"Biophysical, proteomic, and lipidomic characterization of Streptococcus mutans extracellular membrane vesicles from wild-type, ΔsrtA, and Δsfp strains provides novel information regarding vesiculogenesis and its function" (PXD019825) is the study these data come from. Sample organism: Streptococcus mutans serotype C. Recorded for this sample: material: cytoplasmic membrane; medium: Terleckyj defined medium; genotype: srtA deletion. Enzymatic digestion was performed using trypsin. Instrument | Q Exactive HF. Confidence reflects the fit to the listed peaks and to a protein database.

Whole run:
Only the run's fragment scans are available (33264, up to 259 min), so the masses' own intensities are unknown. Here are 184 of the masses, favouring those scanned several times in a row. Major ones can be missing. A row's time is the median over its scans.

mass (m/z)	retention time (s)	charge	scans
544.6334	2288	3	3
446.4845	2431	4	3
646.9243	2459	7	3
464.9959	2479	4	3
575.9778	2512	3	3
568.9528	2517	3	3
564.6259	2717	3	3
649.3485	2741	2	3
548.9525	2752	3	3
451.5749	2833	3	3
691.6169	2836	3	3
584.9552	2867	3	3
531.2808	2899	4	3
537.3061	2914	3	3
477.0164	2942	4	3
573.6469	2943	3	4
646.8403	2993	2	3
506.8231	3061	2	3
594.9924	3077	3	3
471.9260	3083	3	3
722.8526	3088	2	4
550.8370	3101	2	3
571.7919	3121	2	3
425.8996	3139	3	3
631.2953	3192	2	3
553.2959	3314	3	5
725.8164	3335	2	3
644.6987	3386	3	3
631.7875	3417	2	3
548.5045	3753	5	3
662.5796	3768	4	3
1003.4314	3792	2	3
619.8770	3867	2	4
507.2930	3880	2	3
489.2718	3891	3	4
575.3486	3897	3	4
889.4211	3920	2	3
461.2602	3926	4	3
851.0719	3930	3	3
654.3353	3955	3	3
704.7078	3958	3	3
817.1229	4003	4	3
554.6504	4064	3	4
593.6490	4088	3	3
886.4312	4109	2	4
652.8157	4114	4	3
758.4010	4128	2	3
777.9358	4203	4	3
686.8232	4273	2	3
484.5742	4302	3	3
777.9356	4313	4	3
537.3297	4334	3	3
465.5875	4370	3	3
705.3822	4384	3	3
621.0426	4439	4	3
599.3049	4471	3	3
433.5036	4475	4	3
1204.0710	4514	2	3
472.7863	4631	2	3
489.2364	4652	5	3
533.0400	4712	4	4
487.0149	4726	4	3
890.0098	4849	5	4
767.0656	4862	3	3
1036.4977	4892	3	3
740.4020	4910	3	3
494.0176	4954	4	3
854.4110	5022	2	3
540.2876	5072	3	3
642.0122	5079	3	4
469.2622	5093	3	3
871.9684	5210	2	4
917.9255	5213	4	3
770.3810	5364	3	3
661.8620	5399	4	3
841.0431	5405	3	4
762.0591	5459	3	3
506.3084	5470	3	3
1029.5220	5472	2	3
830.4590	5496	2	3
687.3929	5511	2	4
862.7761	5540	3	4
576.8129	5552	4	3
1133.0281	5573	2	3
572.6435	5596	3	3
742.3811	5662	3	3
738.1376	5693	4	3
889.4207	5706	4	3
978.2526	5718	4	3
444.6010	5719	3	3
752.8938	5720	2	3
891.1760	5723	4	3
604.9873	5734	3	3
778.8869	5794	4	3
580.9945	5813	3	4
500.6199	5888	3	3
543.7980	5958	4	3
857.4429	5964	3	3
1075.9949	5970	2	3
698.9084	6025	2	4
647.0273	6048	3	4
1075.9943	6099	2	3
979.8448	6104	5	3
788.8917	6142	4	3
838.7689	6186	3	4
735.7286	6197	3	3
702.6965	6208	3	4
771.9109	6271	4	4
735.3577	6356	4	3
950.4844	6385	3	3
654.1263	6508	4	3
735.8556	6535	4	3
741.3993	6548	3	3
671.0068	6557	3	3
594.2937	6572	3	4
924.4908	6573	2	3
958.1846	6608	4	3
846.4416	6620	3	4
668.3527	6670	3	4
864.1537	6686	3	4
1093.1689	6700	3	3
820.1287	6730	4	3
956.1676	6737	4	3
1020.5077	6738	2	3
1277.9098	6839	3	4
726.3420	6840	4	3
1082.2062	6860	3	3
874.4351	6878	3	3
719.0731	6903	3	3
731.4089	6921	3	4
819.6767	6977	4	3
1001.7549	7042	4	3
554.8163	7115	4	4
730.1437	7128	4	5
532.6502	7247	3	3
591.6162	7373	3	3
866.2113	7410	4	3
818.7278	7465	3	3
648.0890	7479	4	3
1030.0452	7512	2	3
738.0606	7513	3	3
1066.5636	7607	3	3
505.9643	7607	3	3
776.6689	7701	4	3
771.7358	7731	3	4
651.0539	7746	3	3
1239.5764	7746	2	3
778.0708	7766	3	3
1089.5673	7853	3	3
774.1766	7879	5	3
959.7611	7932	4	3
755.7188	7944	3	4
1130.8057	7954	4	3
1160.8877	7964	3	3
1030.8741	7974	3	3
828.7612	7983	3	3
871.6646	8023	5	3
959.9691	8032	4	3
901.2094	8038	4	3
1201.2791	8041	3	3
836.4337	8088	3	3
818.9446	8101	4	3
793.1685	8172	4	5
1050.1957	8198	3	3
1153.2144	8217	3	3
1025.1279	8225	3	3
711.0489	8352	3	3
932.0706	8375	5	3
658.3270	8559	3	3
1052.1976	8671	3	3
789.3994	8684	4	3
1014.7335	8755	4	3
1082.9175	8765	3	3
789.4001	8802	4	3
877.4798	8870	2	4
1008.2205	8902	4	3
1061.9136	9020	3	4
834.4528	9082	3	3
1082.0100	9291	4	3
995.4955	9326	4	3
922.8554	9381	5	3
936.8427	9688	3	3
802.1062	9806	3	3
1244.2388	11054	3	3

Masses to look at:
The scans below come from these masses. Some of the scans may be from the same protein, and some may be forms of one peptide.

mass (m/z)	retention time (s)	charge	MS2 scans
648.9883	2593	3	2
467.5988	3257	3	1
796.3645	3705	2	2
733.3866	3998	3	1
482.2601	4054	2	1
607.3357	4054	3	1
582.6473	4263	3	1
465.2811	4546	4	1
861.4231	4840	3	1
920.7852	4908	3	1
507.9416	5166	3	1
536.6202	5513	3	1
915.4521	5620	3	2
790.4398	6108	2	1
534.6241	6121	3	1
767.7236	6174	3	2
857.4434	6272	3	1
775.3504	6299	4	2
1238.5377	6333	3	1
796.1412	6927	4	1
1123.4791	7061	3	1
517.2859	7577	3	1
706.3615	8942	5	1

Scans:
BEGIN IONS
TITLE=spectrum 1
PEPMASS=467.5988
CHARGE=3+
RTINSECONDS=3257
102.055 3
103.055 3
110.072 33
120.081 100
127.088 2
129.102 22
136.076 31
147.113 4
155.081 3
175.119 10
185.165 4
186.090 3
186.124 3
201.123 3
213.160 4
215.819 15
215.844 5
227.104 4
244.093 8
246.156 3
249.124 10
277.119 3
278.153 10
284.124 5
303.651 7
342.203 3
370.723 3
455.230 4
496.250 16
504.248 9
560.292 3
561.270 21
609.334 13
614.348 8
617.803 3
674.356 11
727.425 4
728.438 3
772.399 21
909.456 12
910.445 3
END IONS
Peaks accounted for: {"y1": 147.113, "y2": 278.153, "y4": 504.248, "y5": 561.270, "y6": 674.356, "b6": 614.348, "y1-H2O": 129.102, "E immonium": 102.055}
Candidates:
  LAKVDSLLGPEMK (99%)
From: Carbamoyl phosphate synthase large chain (carB, Q8DUP3)

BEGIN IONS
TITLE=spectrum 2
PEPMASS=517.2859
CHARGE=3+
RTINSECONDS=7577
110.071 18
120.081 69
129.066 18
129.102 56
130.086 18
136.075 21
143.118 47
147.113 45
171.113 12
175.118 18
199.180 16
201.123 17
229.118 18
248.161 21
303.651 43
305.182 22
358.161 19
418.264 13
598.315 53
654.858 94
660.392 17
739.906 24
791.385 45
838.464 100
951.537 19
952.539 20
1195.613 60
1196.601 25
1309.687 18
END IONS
Peaks accounted for: -
Candidates: not identified

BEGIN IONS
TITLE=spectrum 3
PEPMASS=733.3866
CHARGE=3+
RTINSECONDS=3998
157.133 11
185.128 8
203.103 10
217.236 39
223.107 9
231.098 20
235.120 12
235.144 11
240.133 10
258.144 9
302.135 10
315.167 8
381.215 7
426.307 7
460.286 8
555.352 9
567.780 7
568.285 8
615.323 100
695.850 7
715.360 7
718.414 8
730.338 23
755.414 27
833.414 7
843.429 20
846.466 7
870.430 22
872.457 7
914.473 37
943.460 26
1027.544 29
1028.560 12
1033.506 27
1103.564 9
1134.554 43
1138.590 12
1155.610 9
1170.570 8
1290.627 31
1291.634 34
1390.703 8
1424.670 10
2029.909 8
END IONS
Peaks accounted for: {"y3": 381.215, "y5": 615.323, "y6": 730.338, "y7": 843.429, "y8": 914.473, "y9": 1027.544, "y10": 1155.610, "b2": 185.128, "b4": 426.307, "b5": 555.352, "b9": 943.460, "y10-NH3": 1138.590, "a2": 157.133, "int. PH": 235.120}
Candidates:
  ALKIEGGC(cam)NVQLALDPHSFK via the M+1 peak (98%)
From: Carbamoyl phosphate synthase large chain (carB, Q8DUP3)

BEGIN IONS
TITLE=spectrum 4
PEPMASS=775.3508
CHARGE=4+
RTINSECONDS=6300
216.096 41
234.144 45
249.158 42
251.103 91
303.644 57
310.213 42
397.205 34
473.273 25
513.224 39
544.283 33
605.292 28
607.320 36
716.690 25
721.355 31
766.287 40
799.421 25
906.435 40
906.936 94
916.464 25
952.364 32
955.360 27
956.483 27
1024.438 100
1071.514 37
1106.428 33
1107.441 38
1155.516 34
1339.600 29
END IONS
Peaks accounted for: {"y2": 234.144, "y3": 397.205, "y4": 544.283, "y8": 956.483, "y9": 1071.514, "y11": 1339.600, "y15++": 906.435, "b6": 766.287, "b7": 952.364, "b9-H2O": 1106.428, "b9-NH3": 1107.441, "b19-H2O++": 1155.516, "a2": 251.103, "int. PVL": 310.213, "int. YPVL": 473.273}
Candidates:
  DYDKEDWATYPVLYMHDGQNIFYSK (90%)
From: Alpha/beta hydrolase (IGS65_001765, A0AAX1K398)

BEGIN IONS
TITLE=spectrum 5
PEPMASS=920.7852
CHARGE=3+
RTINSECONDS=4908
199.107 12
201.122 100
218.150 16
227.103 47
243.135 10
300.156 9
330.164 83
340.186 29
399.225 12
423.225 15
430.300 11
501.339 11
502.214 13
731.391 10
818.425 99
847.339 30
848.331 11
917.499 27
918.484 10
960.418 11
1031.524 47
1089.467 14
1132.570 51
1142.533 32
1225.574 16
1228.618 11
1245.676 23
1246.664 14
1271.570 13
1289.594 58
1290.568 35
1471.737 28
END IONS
Peaks accounted for: {"y2": 218.150, "y4": 430.300, "y5": 501.339, "y7": 731.391, "y8": 818.425, "y9": 917.499, "y10": 1031.524, "y11": 1132.570, "y12": 1245.676, "y14": 1471.737, "b2": 201.122, "b3": 330.164, "b10": 1142.533, "b11": 1289.594, "y12-NH3": 1228.618, "b11-CH4SO": 1225.574, "b11-H2O": 1271.570, "int. PE-CO": 199.107, "int. PE": 227.103, "int. LE": 243.135, "int. EIG": 300.156, "int. PEL": 340.186, "int. EIGV": 399.225}
Candidates:
  SLEIGVYHNEM(ox)PELTNVSDDALVAK (99%)
From: Carbamoyl phosphate synthase large chain (carB, Q8DUP3)

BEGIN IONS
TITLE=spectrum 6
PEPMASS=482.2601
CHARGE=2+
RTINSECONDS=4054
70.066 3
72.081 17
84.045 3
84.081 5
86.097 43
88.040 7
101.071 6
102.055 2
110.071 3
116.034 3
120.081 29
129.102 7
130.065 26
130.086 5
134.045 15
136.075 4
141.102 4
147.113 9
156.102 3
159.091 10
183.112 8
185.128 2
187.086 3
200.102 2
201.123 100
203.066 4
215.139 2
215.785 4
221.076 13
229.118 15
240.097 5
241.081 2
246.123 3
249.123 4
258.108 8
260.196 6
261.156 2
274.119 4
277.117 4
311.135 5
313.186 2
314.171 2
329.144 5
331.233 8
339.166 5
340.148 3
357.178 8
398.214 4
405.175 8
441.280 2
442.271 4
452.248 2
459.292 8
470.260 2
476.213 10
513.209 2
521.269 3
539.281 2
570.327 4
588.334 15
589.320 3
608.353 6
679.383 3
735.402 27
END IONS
Peaks accounted for: {"y1": 147.113, "y2": 260.196, "y3": 331.233, "y4": 459.292, "y5": 588.334, "y6": 735.402, "b2": 229.118, "y1-H2O": 129.102, "y1-NH3": 130.086, "y4-H2O": 441.280, "y5-H2O": 570.327, "a1": 88.040, "a2": 201.123, "int. AL": 185.128, "int. QA": 200.102, "int. EQ-H2O": 240.097, "int. FE-CO": 249.123, "int. EQ": 258.108, "int. FE": 277.117, "int. EQA-H2O": 311.135, "int. QAL": 313.186, "int. EQA": 329.144, "int. FEQ": 405.175, "int. FEQA": 476.213, "E-H2O immonium": 84.045, "K-NH3 immonium": 84.081, "L/I immonium": 86.097, "Q immonium": 101.071, "E immonium": 102.055, "F immonium": 120.081}
Candidates:
  DLFEQALK (99%)
From: Carbamoyl phosphate synthase large chain (carB, Q8DUP3)

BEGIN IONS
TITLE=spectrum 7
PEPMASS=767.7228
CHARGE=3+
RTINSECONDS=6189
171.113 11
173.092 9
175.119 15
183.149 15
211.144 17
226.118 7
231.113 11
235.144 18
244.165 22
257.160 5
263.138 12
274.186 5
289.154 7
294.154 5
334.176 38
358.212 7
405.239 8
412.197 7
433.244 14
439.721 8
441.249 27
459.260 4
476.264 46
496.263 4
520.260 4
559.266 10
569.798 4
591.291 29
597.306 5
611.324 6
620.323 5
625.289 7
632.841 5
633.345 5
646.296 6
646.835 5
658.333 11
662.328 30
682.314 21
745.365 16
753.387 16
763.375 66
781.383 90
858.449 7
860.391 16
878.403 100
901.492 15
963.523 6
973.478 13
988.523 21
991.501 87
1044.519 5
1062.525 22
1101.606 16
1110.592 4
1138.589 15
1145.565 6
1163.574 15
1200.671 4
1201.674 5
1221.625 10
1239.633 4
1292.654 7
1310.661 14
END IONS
Peaks accounted for: {"y1": 175.119, "y2": 274.186, "y4": 476.264, "y5": 591.291, "y6": 662.328, "y7": 763.375, "y8": 878.403, "y10": 1062.525, "y11": 1163.574, "b6": 625.289, "b7": 682.314, "b8": 781.383, "b9++": 439.721, "b10++": 496.263, "b11": 1138.589, "b11++": 569.798, "b12": 1239.633, "b12++": 620.323, "b13": 1310.661, "y2-NH3": 257.160, "y7-H2O": 745.365, "y8-H2O": 860.391, "y9-H2O": 973.478, "y10-H2O": 1044.519, "y11-H2O": 1145.565, "b12-H2O": 1221.625, "b13-H2O": 1292.654, "b13-H2O++": 646.835, "a8": 753.387, "a11": 1110.592, "int. TA": 173.092, "int. PL-CO": 183.149, "int. PL": 211.144, "int. HGV": 294.154, "int. PLF": 358.212, "int. LFTA": 433.244, "int. PLFT": 459.260}
Candidates:
  SSAIEHGVPLFTALDTADAMVR (99%)
From: Carbamoyl phosphate synthase large chain (carB, Q8DUP3)

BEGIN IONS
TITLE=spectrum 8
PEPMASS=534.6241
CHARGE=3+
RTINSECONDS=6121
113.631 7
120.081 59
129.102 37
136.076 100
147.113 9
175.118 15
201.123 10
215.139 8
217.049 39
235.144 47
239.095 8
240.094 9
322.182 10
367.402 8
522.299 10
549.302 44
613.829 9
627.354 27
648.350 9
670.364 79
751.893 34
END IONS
Peaks accounted for: {"y1": 175.118, "y4": 522.299, "y9++": 549.302, "y10++": 613.829, "y11++": 670.364, "y12++": 751.893, "a2": 235.144, "int. VT": 201.123, "int. IT": 215.139, "F immonium": 120.081, "Y immonium": 136.076}
Candidates:
  VYIEPITIEFVTR and a sodium ion in place of a proton (+21.982 Da), position not fixed by the fragments (90%)
From: Carbamoyl phosphate synthase large chain (carB, Q8DUP3)

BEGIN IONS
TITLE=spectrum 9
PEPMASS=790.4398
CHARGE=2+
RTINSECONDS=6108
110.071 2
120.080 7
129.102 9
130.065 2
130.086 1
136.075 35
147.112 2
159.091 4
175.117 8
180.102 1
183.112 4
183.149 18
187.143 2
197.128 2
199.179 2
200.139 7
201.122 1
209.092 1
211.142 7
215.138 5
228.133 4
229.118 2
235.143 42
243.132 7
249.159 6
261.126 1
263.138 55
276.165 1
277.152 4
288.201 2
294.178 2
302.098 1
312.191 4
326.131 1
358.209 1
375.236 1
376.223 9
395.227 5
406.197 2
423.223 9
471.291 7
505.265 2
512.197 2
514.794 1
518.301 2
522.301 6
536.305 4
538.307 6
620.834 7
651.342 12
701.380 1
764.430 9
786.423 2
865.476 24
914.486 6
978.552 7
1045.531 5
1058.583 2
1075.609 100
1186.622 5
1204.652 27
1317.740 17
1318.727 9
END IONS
Against scan 8, the neutral mass is about 21.99 Da lighter. The peaks in common include scan 8's y1 and y4. Moved by the same mass, divided by the ion's charge: scan 8's y9++ to 538.307.
Peaks accounted for: {"y1": 175.117, "y2": 276.165, "y3": 375.236, "y4": 522.301, "y5": 651.342, "y6": 764.430, "y7": 865.476, "y8": 978.552, "y9": 1075.609, "y9++": 538.307, "y10": 1204.652, "y11": 1317.740, "b2": 263.138, "b3": 376.223, "b4": 505.265, "b9": 1058.583, "b3-H2O": 358.209, "a2": 235.143, "int. VT-H2O": 183.112, "int. PI-CO": 183.149, "int. IT-CO": 187.143, "int. IT-H2O": 197.128, "int. VT": 201.122, "int. PI": 211.142, "int. IT": 215.138, "int. IE": 243.132, "int. YI-CO": 249.159, "int. YI": 277.152, "int. PIT-H2O": 294.178, "int. PIT": 312.191, "int. YIE": 406.197, "int. PITIEF": 701.380, "F immonium": 120.080, "Y immonium": 136.075}
Candidates:
  VYIEPITIEFVTR (99%)
From: Carbamoyl phosphate synthase large chain (carB, Q8DUP3)

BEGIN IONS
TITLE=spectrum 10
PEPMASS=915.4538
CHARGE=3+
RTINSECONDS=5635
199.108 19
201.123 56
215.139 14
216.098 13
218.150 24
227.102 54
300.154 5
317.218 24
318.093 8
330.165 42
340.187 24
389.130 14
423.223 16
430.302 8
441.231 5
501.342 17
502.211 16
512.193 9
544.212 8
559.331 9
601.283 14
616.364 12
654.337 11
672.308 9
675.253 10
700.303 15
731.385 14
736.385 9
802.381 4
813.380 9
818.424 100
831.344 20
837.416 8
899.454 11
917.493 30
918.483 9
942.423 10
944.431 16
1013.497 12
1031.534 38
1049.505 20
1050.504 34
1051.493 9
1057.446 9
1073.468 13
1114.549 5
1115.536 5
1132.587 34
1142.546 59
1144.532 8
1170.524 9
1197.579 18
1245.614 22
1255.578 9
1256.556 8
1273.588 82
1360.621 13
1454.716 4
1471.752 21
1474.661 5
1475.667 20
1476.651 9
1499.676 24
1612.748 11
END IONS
Against scan 5, the neutral mass is about 15.99 Da lighter. Recurring here: scan 5's y4, y5, y7, y8, y9, y10, y11 and y14. Shifted by that mass: scan 5's b11 to 1273.588.
Peaks accounted for: {"y2": 218.150, "y3": 317.218, "y4": 430.302, "y5": 501.342, "y6": 616.364, "y7": 731.385, "y8": 818.424, "y9": 917.493, "y10": 1031.534, "y11": 1132.587, "y14": 1471.752, "y14++": 736.385, "b2": 201.123, "b3": 330.165, "b8": 899.454, "b9": 1013.497, "b10": 1142.546, "b11": 1273.588, "b13": 1499.676, "b8-H2O++": 441.231, "b11-H2O": 1255.578, "b11-NH3": 1256.556, "a10": 1114.549, "int. PE-CO": 199.108, "int. LT": 215.139, "int. TN": 216.098, "int. PE": 227.102, "int. EIG": 300.154, "int. SDD": 318.093, "int. PEL": 340.187, "int. SDDA": 389.130, "int. HNEM": 512.193, "int. YHNE": 544.212}
Candidates:
  SLEIGVYHNEMPELTNVSDDALVAK (99%)
From: Carbamoyl phosphate synthase large chain (carB, Q8DUP3)

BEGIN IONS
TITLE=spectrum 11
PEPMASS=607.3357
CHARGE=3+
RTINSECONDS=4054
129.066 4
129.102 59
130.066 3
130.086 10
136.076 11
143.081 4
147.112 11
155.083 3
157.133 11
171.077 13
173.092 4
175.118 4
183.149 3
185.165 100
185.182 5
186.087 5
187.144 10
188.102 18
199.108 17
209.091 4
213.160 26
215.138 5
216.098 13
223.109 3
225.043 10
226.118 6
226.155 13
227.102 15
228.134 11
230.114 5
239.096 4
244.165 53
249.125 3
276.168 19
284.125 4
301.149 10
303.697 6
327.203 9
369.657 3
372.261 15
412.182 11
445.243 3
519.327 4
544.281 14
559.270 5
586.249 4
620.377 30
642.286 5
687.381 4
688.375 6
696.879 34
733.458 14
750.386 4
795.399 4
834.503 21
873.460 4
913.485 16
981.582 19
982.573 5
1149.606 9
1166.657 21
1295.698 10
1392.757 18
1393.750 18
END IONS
Peaks accounted for: {"y1": 147.112, "y2": 244.165, "y3": 372.261, "y4": 519.327, "y5": 620.377, "y6": 733.458, "y7": 834.503, "y8": 981.582, "y10": 1166.657, "y11": 1295.698, "y12": 1392.757, "y12++": 696.879, "b2": 213.160, "b3": 327.203, "y1-H2O": 129.102, "y1-NH3": 130.086, "y2-H2O": 226.155, "y12-NH3++": 688.375, "a2": 185.165, "int. GQ": 186.087, "int. TI-CO": 187.144, "int. NT-CO": 188.102, "int. TP": 199.108, "int. PE-H2O": 209.091, "int. TI": 215.138, "int. NT": 216.098, "int. PE": 227.102, "int. IN": 228.134, "int. FT": 249.125, "int. PEG": 284.125, "int. PEGQ": 412.182, "y12 13C": 1393.750}
Candidates:
  VINTPEGQFTITFKPK (99%)
From: Hemerythrin-like domain-containing protein (SMU_1151c, Q8DU08)

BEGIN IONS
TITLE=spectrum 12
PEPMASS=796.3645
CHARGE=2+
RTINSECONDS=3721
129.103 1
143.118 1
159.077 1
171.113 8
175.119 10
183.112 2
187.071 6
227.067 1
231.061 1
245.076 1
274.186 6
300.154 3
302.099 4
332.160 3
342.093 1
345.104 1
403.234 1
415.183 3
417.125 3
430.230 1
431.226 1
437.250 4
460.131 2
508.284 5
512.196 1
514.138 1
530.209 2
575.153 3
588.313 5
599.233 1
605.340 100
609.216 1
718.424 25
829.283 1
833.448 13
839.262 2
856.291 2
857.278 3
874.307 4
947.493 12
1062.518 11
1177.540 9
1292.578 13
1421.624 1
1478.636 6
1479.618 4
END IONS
Peaks accounted for: {"y1": 175.119, "y2": 274.186, "y3": 437.250, "y4": 508.284, "y5": 605.340, "y6": 718.424, "y7": 833.448, "y8": 947.493, "y9": 1062.518, "y10": 1177.540, "y11": 1292.578, "y12": 1421.624, "y13": 1478.636, "b2": 171.113, "b3": 300.154, "b4": 415.183, "b5": 530.209, "b8": 874.307, "y5-NH3": 588.313, "b5-H2O": 512.196, "b8-H2O": 856.291, "b8-NH3": 857.278, "a2": 143.118, "int. GE-CO": 159.077, "int. GE": 187.071, "int. ED-H2O": 227.067, "int. DD": 231.061, "int. ED": 245.076, "int. GED": 302.099, "int. PAY": 332.160, "int. DDN": 345.104, "int. GEDD": 417.125, "int. PAYV": 431.226, "int. DDDN": 460.131}
Candidates:
  LGEDDDNDIPAYVR (99%)
From: Carbamoyl phosphate synthase large chain (carB, Q8DUP3)

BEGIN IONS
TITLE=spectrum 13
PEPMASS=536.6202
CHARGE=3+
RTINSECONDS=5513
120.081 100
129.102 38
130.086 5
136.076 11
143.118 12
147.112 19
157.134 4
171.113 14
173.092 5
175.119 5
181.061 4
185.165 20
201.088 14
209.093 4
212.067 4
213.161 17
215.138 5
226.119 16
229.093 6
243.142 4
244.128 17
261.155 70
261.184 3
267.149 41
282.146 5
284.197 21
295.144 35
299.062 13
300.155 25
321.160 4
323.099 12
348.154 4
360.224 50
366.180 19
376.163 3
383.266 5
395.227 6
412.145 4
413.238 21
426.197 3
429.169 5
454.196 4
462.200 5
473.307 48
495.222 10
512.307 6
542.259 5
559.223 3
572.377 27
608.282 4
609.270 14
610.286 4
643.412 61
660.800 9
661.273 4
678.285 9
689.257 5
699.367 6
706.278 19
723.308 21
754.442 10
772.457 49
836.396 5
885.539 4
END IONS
Peaks accounted for: {"y1": 147.112, "y2": 261.155, "y3": 360.224, "y4": 473.307, "y5": 572.377, "y6": 643.412, "y7": 772.457, "y8": 885.539, "b2": 295.144, "b3": 366.180, "b4": 495.222, "b5": 609.270, "b6": 723.308, "b7": 836.396, "y1-H2O": 129.102, "y1-NH3": 130.086, "y2-NH3": 244.128, "y7-H2O": 754.442, "b6-NH3": 706.278, "a2": 267.149, "int. AV-CO": 143.118, "int. AV": 171.113, "int. AE-CO": 173.092, "int. VL-CO": 185.165, "int. AE": 201.088, "int. VL": 213.161, "int. NN": 229.093, "int. EAV-H2O": 282.146, "int. AVL": 284.197, "int. EAV": 300.155, "int. FAE": 348.154, "int. AVLV": 383.266, "int. LEAV": 413.238, "int. AENN": 429.169, "int. FAEN": 462.200, "F immonium": 120.081}
Candidates:
  FFAENNLEAVLVNK (99%)
From: Carbamoyl phosphate synthase large chain (carB, Q8DUP3)

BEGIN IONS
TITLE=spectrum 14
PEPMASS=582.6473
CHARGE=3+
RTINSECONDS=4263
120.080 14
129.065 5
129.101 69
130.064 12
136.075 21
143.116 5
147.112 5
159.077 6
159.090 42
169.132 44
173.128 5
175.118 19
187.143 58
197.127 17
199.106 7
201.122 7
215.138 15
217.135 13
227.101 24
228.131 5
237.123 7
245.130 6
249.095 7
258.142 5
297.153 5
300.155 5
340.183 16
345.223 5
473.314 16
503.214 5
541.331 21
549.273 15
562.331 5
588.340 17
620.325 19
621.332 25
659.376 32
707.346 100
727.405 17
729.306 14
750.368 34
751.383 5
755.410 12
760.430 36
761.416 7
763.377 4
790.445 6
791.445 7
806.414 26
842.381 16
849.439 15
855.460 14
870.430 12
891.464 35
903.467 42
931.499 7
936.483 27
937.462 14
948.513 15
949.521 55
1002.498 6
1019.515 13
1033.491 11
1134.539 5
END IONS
Peaks accounted for: {"y1": 147.112, "y4": 473.314, "y5": 588.340, "y6": 659.376, "y7": 760.430, "y8": 891.464, "y9": 1019.515, "b5": 541.331, "b6": 727.405, "b7": 855.460, "y1-H2O": 129.101, "y9-NH3": 1002.498, "int. IAD": 300.155, "W immonium": 159.090}
Candidates:
  KIADIWQMTADAVRK (90%)
From: Carbamoyl phosphate synthase large chain (carB, Q8DUP3)

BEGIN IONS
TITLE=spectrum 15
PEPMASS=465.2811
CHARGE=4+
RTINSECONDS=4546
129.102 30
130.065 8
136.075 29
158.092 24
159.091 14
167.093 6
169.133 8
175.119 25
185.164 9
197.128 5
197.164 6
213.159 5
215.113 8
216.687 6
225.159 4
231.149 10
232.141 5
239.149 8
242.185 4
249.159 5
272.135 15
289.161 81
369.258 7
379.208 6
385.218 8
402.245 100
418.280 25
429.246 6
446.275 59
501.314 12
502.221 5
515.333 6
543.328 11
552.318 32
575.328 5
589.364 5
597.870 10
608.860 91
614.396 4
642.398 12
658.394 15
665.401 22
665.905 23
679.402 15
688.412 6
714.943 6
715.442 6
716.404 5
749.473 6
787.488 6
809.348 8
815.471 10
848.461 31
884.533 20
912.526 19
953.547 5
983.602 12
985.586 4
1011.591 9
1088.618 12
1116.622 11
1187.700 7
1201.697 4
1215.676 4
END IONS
Peaks accounted for: {"y1": 175.119, "y2": 232.141, "y3": 289.161, "y4": 402.245, "y5": 501.314, "y8": 848.461, "y10++": 552.318, "y11++": 608.860, "y12++": 658.394, "b2": 242.185, "b4": 446.275, "b5": 543.328, "b6": 642.398, "b11++": 597.870, "b12++": 679.402, "y1-NH3": 158.092, "y2-NH3": 215.113, "y3-NH3": 272.135, "y4-NH3": 385.218, "b2-NH3": 225.159, "b4-NH3": 429.246, "a4": 418.280, "a5": 515.333, "int. PV-CO": 169.133, "int. VL-CO": 185.164, "int. PV": 197.128, "int. VL": 213.159, "int. LVR": 369.258, "Y immonium": 136.075}
Candidates:
  KIGFPVLVRPSYVLGGR (99%)
From: Carbamoyl phosphate synthase large chain (carB, Q8DUP3)

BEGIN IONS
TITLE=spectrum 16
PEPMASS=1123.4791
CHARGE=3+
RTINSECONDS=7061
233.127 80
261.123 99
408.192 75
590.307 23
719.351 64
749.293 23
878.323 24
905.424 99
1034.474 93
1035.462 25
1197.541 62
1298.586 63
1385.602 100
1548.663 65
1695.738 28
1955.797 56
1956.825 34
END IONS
Peaks accounted for: {"y5": 590.307, "y6": 719.351, "y7": 905.424, "y8": 1034.474, "y9": 1197.541, "y10": 1298.586, "y11": 1385.602, "y12": 1548.663, "y13": 1695.738, "b7": 749.293, "b8": 878.323, "int. PY-CO": 233.127, "int. PY": 261.123}
Candidates:
  MVDTC(cam)AAEFESATPYFYSTYEWENESIK (90%)
From: Carbamoyl phosphate synthase large chain (carB, Q8DUP3)

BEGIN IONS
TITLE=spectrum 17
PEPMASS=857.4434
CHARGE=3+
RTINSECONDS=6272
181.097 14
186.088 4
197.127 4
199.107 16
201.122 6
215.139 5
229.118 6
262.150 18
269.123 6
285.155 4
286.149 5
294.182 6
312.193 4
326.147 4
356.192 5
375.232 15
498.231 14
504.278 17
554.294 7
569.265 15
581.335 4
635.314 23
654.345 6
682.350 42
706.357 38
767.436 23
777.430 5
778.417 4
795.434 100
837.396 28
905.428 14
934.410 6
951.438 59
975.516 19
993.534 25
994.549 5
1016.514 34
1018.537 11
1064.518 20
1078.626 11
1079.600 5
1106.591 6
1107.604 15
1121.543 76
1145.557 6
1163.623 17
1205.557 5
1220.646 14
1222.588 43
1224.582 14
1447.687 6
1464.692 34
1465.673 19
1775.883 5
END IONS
Peaks accounted for: {"y2": 262.150, "y3": 375.232, "y4": 504.278, "y5": 635.314, "y6": 706.357, "y7": 837.396, "y8": 951.438, "y9": 1064.518, "y10": 1121.543, "y11": 1222.588, "y14": 1464.692, "y17": 1775.883, "b2": 286.149, "b4": 498.231, "b5": 569.265, "b6": 682.350, "b7": 795.434, "b9": 993.534, "b11": 1163.623, "b12": 1220.646, "y8-NH3": 934.410, "y11-NH3": 1205.557, "y14-NH3": 1447.687, "b2-NH3": 269.123, "b7-H2O": 777.430, "b7-NH3": 778.417, "b9-H2O": 975.516, "a7": 767.436, "int. PT-H2O": 181.097, "int. GQ": 186.088, "int. TL-H2O": 197.127, "int. PT": 199.107, "int. LS": 201.122, "int. TL": 215.139, "int. GLN": 285.155, "int. LPT-H2O": 294.182, "int. LPT": 312.193, "int. LGGQ": 356.192, "int. PTLGGQ": 554.294}
Candidates:
  ERPDAILPTLGGQTGLNMAMELSR (99%)
From: Carbamoyl phosphate synthase large chain (carB, Q8DUP3)

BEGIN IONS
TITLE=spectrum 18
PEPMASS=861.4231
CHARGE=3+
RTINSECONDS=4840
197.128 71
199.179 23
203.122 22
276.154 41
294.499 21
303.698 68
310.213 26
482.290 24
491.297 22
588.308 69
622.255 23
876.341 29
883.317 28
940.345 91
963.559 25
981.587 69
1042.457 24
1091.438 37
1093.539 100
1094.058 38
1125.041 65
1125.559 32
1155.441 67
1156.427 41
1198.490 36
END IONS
Peaks accounted for: {"y2": 276.154, "y5": 622.255, "y8": 883.317, "y9": 940.345, "y12": 1155.441, "y22++": 1125.041, "y9-CH4SO": 876.341, "y12-CH4SO": 1091.438, "int. PVI": 310.213}
Candidates:
  IGYPVIVRPAFTLGGTGGGM(ox)C(cam)ADEK (90%)
From: Carbamoyl phosphate synthase large chain (carB, Q8DUP3)

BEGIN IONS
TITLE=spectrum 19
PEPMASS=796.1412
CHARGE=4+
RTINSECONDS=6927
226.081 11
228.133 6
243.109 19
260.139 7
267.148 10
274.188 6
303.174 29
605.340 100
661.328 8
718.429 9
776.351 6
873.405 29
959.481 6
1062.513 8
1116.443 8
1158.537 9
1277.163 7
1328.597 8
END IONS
Peaks accounted for: {"y2": 274.188, "y5": 605.340, "y5++": 303.174, "y6": 718.429, "y9": 1062.513, "a2": 267.148, "int. NL": 228.133}
Candidates:
  FFAENNLEAVLVNKLGEDDDNDIPAYVR via the M+1 peak (35%)
  FFAEN(deam)NLEAVLVNKLGEDDDNDIPAYVR (5%)
  FFAENN(deam)LEAVLVNKLGEDDDNDIPAYVR (5%)
  FFAENNLEAVLVN(deam)KLGEDDDNDIPAYVR (5%)
The extra dalton could be deamidation or an isotope peak.
From: Carbamoyl phosphate synthase large chain (carB, Q8DUP3), if the peptide is right

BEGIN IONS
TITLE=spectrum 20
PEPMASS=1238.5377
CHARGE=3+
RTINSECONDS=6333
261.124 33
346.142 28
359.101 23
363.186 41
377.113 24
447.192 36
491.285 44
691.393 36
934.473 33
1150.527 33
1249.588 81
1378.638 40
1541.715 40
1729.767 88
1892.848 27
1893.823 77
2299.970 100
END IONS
Peaks accounted for: {"y3": 363.186, "y4": 491.285, "y6": 691.393, "y8": 934.473, "y10": 1249.588, "y11": 1378.638, "y12": 1541.715, "y14": 1729.767, "y15": 1892.848, "y18++": 1150.527, "b3": 346.142, "b4": 447.192, "int. PY": 261.124, "int. DTC(cam)-H2O": 359.101, "int. DTC(cam)": 377.113}
Candidates:
  MVDTC(cam)AAEFESATPYFYSTYEWENESIKSEK via the M+1 peak (90%)
From: Carbamoyl phosphate synthase large chain (carB, Q8DUP3)

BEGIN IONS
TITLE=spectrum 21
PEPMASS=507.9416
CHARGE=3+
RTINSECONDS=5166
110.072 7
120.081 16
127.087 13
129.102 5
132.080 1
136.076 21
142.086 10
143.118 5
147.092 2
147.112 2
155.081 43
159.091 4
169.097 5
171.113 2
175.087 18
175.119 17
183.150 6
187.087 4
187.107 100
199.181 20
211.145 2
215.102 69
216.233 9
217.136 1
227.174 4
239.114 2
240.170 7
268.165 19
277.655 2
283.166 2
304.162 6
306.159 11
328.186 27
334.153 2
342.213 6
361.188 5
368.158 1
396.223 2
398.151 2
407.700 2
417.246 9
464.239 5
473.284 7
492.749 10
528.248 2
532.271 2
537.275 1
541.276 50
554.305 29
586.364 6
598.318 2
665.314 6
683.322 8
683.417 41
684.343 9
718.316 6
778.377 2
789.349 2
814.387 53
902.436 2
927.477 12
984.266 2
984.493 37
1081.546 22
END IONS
Peaks accounted for: {"y1": 175.119, "y2": 304.162, "y3": 417.246, "y4": 554.305, "y4++": 277.655, "y6": 814.387, "y6++": 407.700, "y7": 927.477, "y7++": 464.239, "y8": 984.493, "y8++": 492.749, "y9": 1081.546, "y9++": 541.276, "b2": 215.102, "b3": 328.186, "y4-NH3": 537.275, "y9-H2O++": 532.271, "a2": 187.107, "int. PG-CO": 127.087, "int. GI-CO": 143.118, "int. PG": 155.081, "int. GI": 171.113, "int. IP-CO": 183.150, "int. LI-CO": 199.181, "int. IP": 211.145, "int. LI": 227.174, "int. IPG": 268.165, "int. MEH": 398.151, "int. PGIME": 528.248, "H immonium": 110.072}
Candidates:
  DVLIPGIMEHIER (99%)
From: Carbamoyl phosphate synthase large chain (carB, Q8DUP3)

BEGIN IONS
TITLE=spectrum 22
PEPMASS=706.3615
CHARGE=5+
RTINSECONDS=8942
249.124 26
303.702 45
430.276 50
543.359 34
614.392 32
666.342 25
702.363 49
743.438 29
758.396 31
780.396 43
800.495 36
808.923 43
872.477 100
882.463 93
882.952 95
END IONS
Peaks accounted for: {"y4": 430.276, "y5": 543.359, "y6": 614.392, "y7": 743.438, "y8": 872.477, "y12++": 666.342, "y14++": 758.396, "y15++": 808.923, "y16++": 882.463, "int. FT": 249.124}
Candidates:
  AFEASYFHLPAFGNVIFTIADDTKEEALALAR (90%)
From: Carbamoyl phosphate synthase large chain (carB, Q8DUP3)

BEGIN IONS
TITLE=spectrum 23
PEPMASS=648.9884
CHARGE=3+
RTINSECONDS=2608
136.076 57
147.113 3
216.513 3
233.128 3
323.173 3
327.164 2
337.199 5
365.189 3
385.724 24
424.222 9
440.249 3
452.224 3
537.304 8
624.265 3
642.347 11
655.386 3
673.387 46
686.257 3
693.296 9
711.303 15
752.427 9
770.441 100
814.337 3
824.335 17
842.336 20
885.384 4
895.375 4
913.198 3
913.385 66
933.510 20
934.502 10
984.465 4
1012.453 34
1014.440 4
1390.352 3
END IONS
Peaks accounted for: {"y1": 147.113, "y6": 673.387, "y6++": 337.199, "y7": 770.441, "y7++": 385.724, "y8": 933.510, "b4": 365.189, "b5": 452.224, "b7": 624.265, "b8": 711.303, "b9": 842.336, "b10": 913.385, "b11": 1012.453, "y6-H2O": 655.386, "y7-H2O": 752.427, "b8-H2O": 693.296, "b9-H2O": 824.335, "b10-H2O": 895.375, "a10": 885.384, "int. PPQ": 323.173, "int. PQT": 327.164, "int. PPQT": 424.222, "int. PQTL": 440.249, "int. PPQTL": 537.304, "Y immonium": 136.076}
Candidates:
  AGVHSGDSMAVYPPQTLSK (99%)
From: Carbamoyl phosphate synthase large chain (carB, Q8DUP3)

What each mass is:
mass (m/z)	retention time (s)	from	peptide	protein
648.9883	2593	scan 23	AGVHSGDSMAVYPPQTLSK	carB
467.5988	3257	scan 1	LAKVDSLLGPEMK	carB
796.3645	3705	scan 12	LGEDDDNDIPAYVR	carB
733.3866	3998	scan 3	ALKIEGGC(cam)NVQLALDPHSFK via the M+1 peak	carB
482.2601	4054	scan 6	DLFEQALK	carB
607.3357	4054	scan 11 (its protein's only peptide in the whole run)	VINTPEGQFTITFKPK	Hemerythrin-like domain-containing protein (Q8DU08) (rests on one peptide)
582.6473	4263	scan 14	KIADIWQMTADAVRK	carB
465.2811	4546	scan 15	KIGFPVLVRPSYVLGGR	carB
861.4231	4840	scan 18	IGYPVIVRPAFTLGGTGGGM(ox)C(cam)ADEK	carB
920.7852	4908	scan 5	SLEIGVYHNEM(ox)PELTNVSDDALVAK	carB
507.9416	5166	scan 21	DVLIPGIMEHIER	carB
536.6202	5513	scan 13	FFAENNLEAVLVNK	carB
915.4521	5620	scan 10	SLEIGVYHNEMPELTNVSDDALVAK	carB
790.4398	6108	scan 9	VYIEPITIEFVTR	carB
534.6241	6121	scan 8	VYIEPITIEFVTR + a sodium ion in place of a proton (+21.982 Da) (site open)	carB
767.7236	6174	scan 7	SSAIEHGVPLFTALDTADAMVR	carB
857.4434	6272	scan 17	ERPDAILPTLGGQTGLNMAMELSR	carB
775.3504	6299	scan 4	DYDKEDWATYPVLYMHDGQNIFYSK	Alpha/beta hydrolase (A0AAX1K398)
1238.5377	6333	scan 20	MVDTC(cam)AAEFESATPYFYSTYEWENESIKSEK via the M+1 peak	carB
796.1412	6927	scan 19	FFAENNLEAVLVNKLGEDDDNDIPAYVR via the M+1 peak (only a guess)	carB, if the peptide is right
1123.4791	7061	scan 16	MVDTC(cam)AAEFESATPYFYSTYEWENESIK	carB
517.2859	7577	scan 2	no label	-
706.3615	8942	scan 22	AFEASYFHLPAFGNVIFTIADDTKEEALALAR	carB

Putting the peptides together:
- Scans 1, 3, 5, 6, 7, 8, 9, 10, 12, 13, 14, 15, 16, 17, 18, 20, 21, 22 and 23: 17 peptides of Carbamoyl phosphate synthase large chain (carB, Q8DUP3). These scans cover residues 64-76, 81-104, 162-186, 274-293, 399-423, 494-508, 521-551, 668-675, 699-715, 763-794, 893-905, 924-955, 973-1000 and 1026-1047 of its 1059 residues. Scan 19 may belong here too.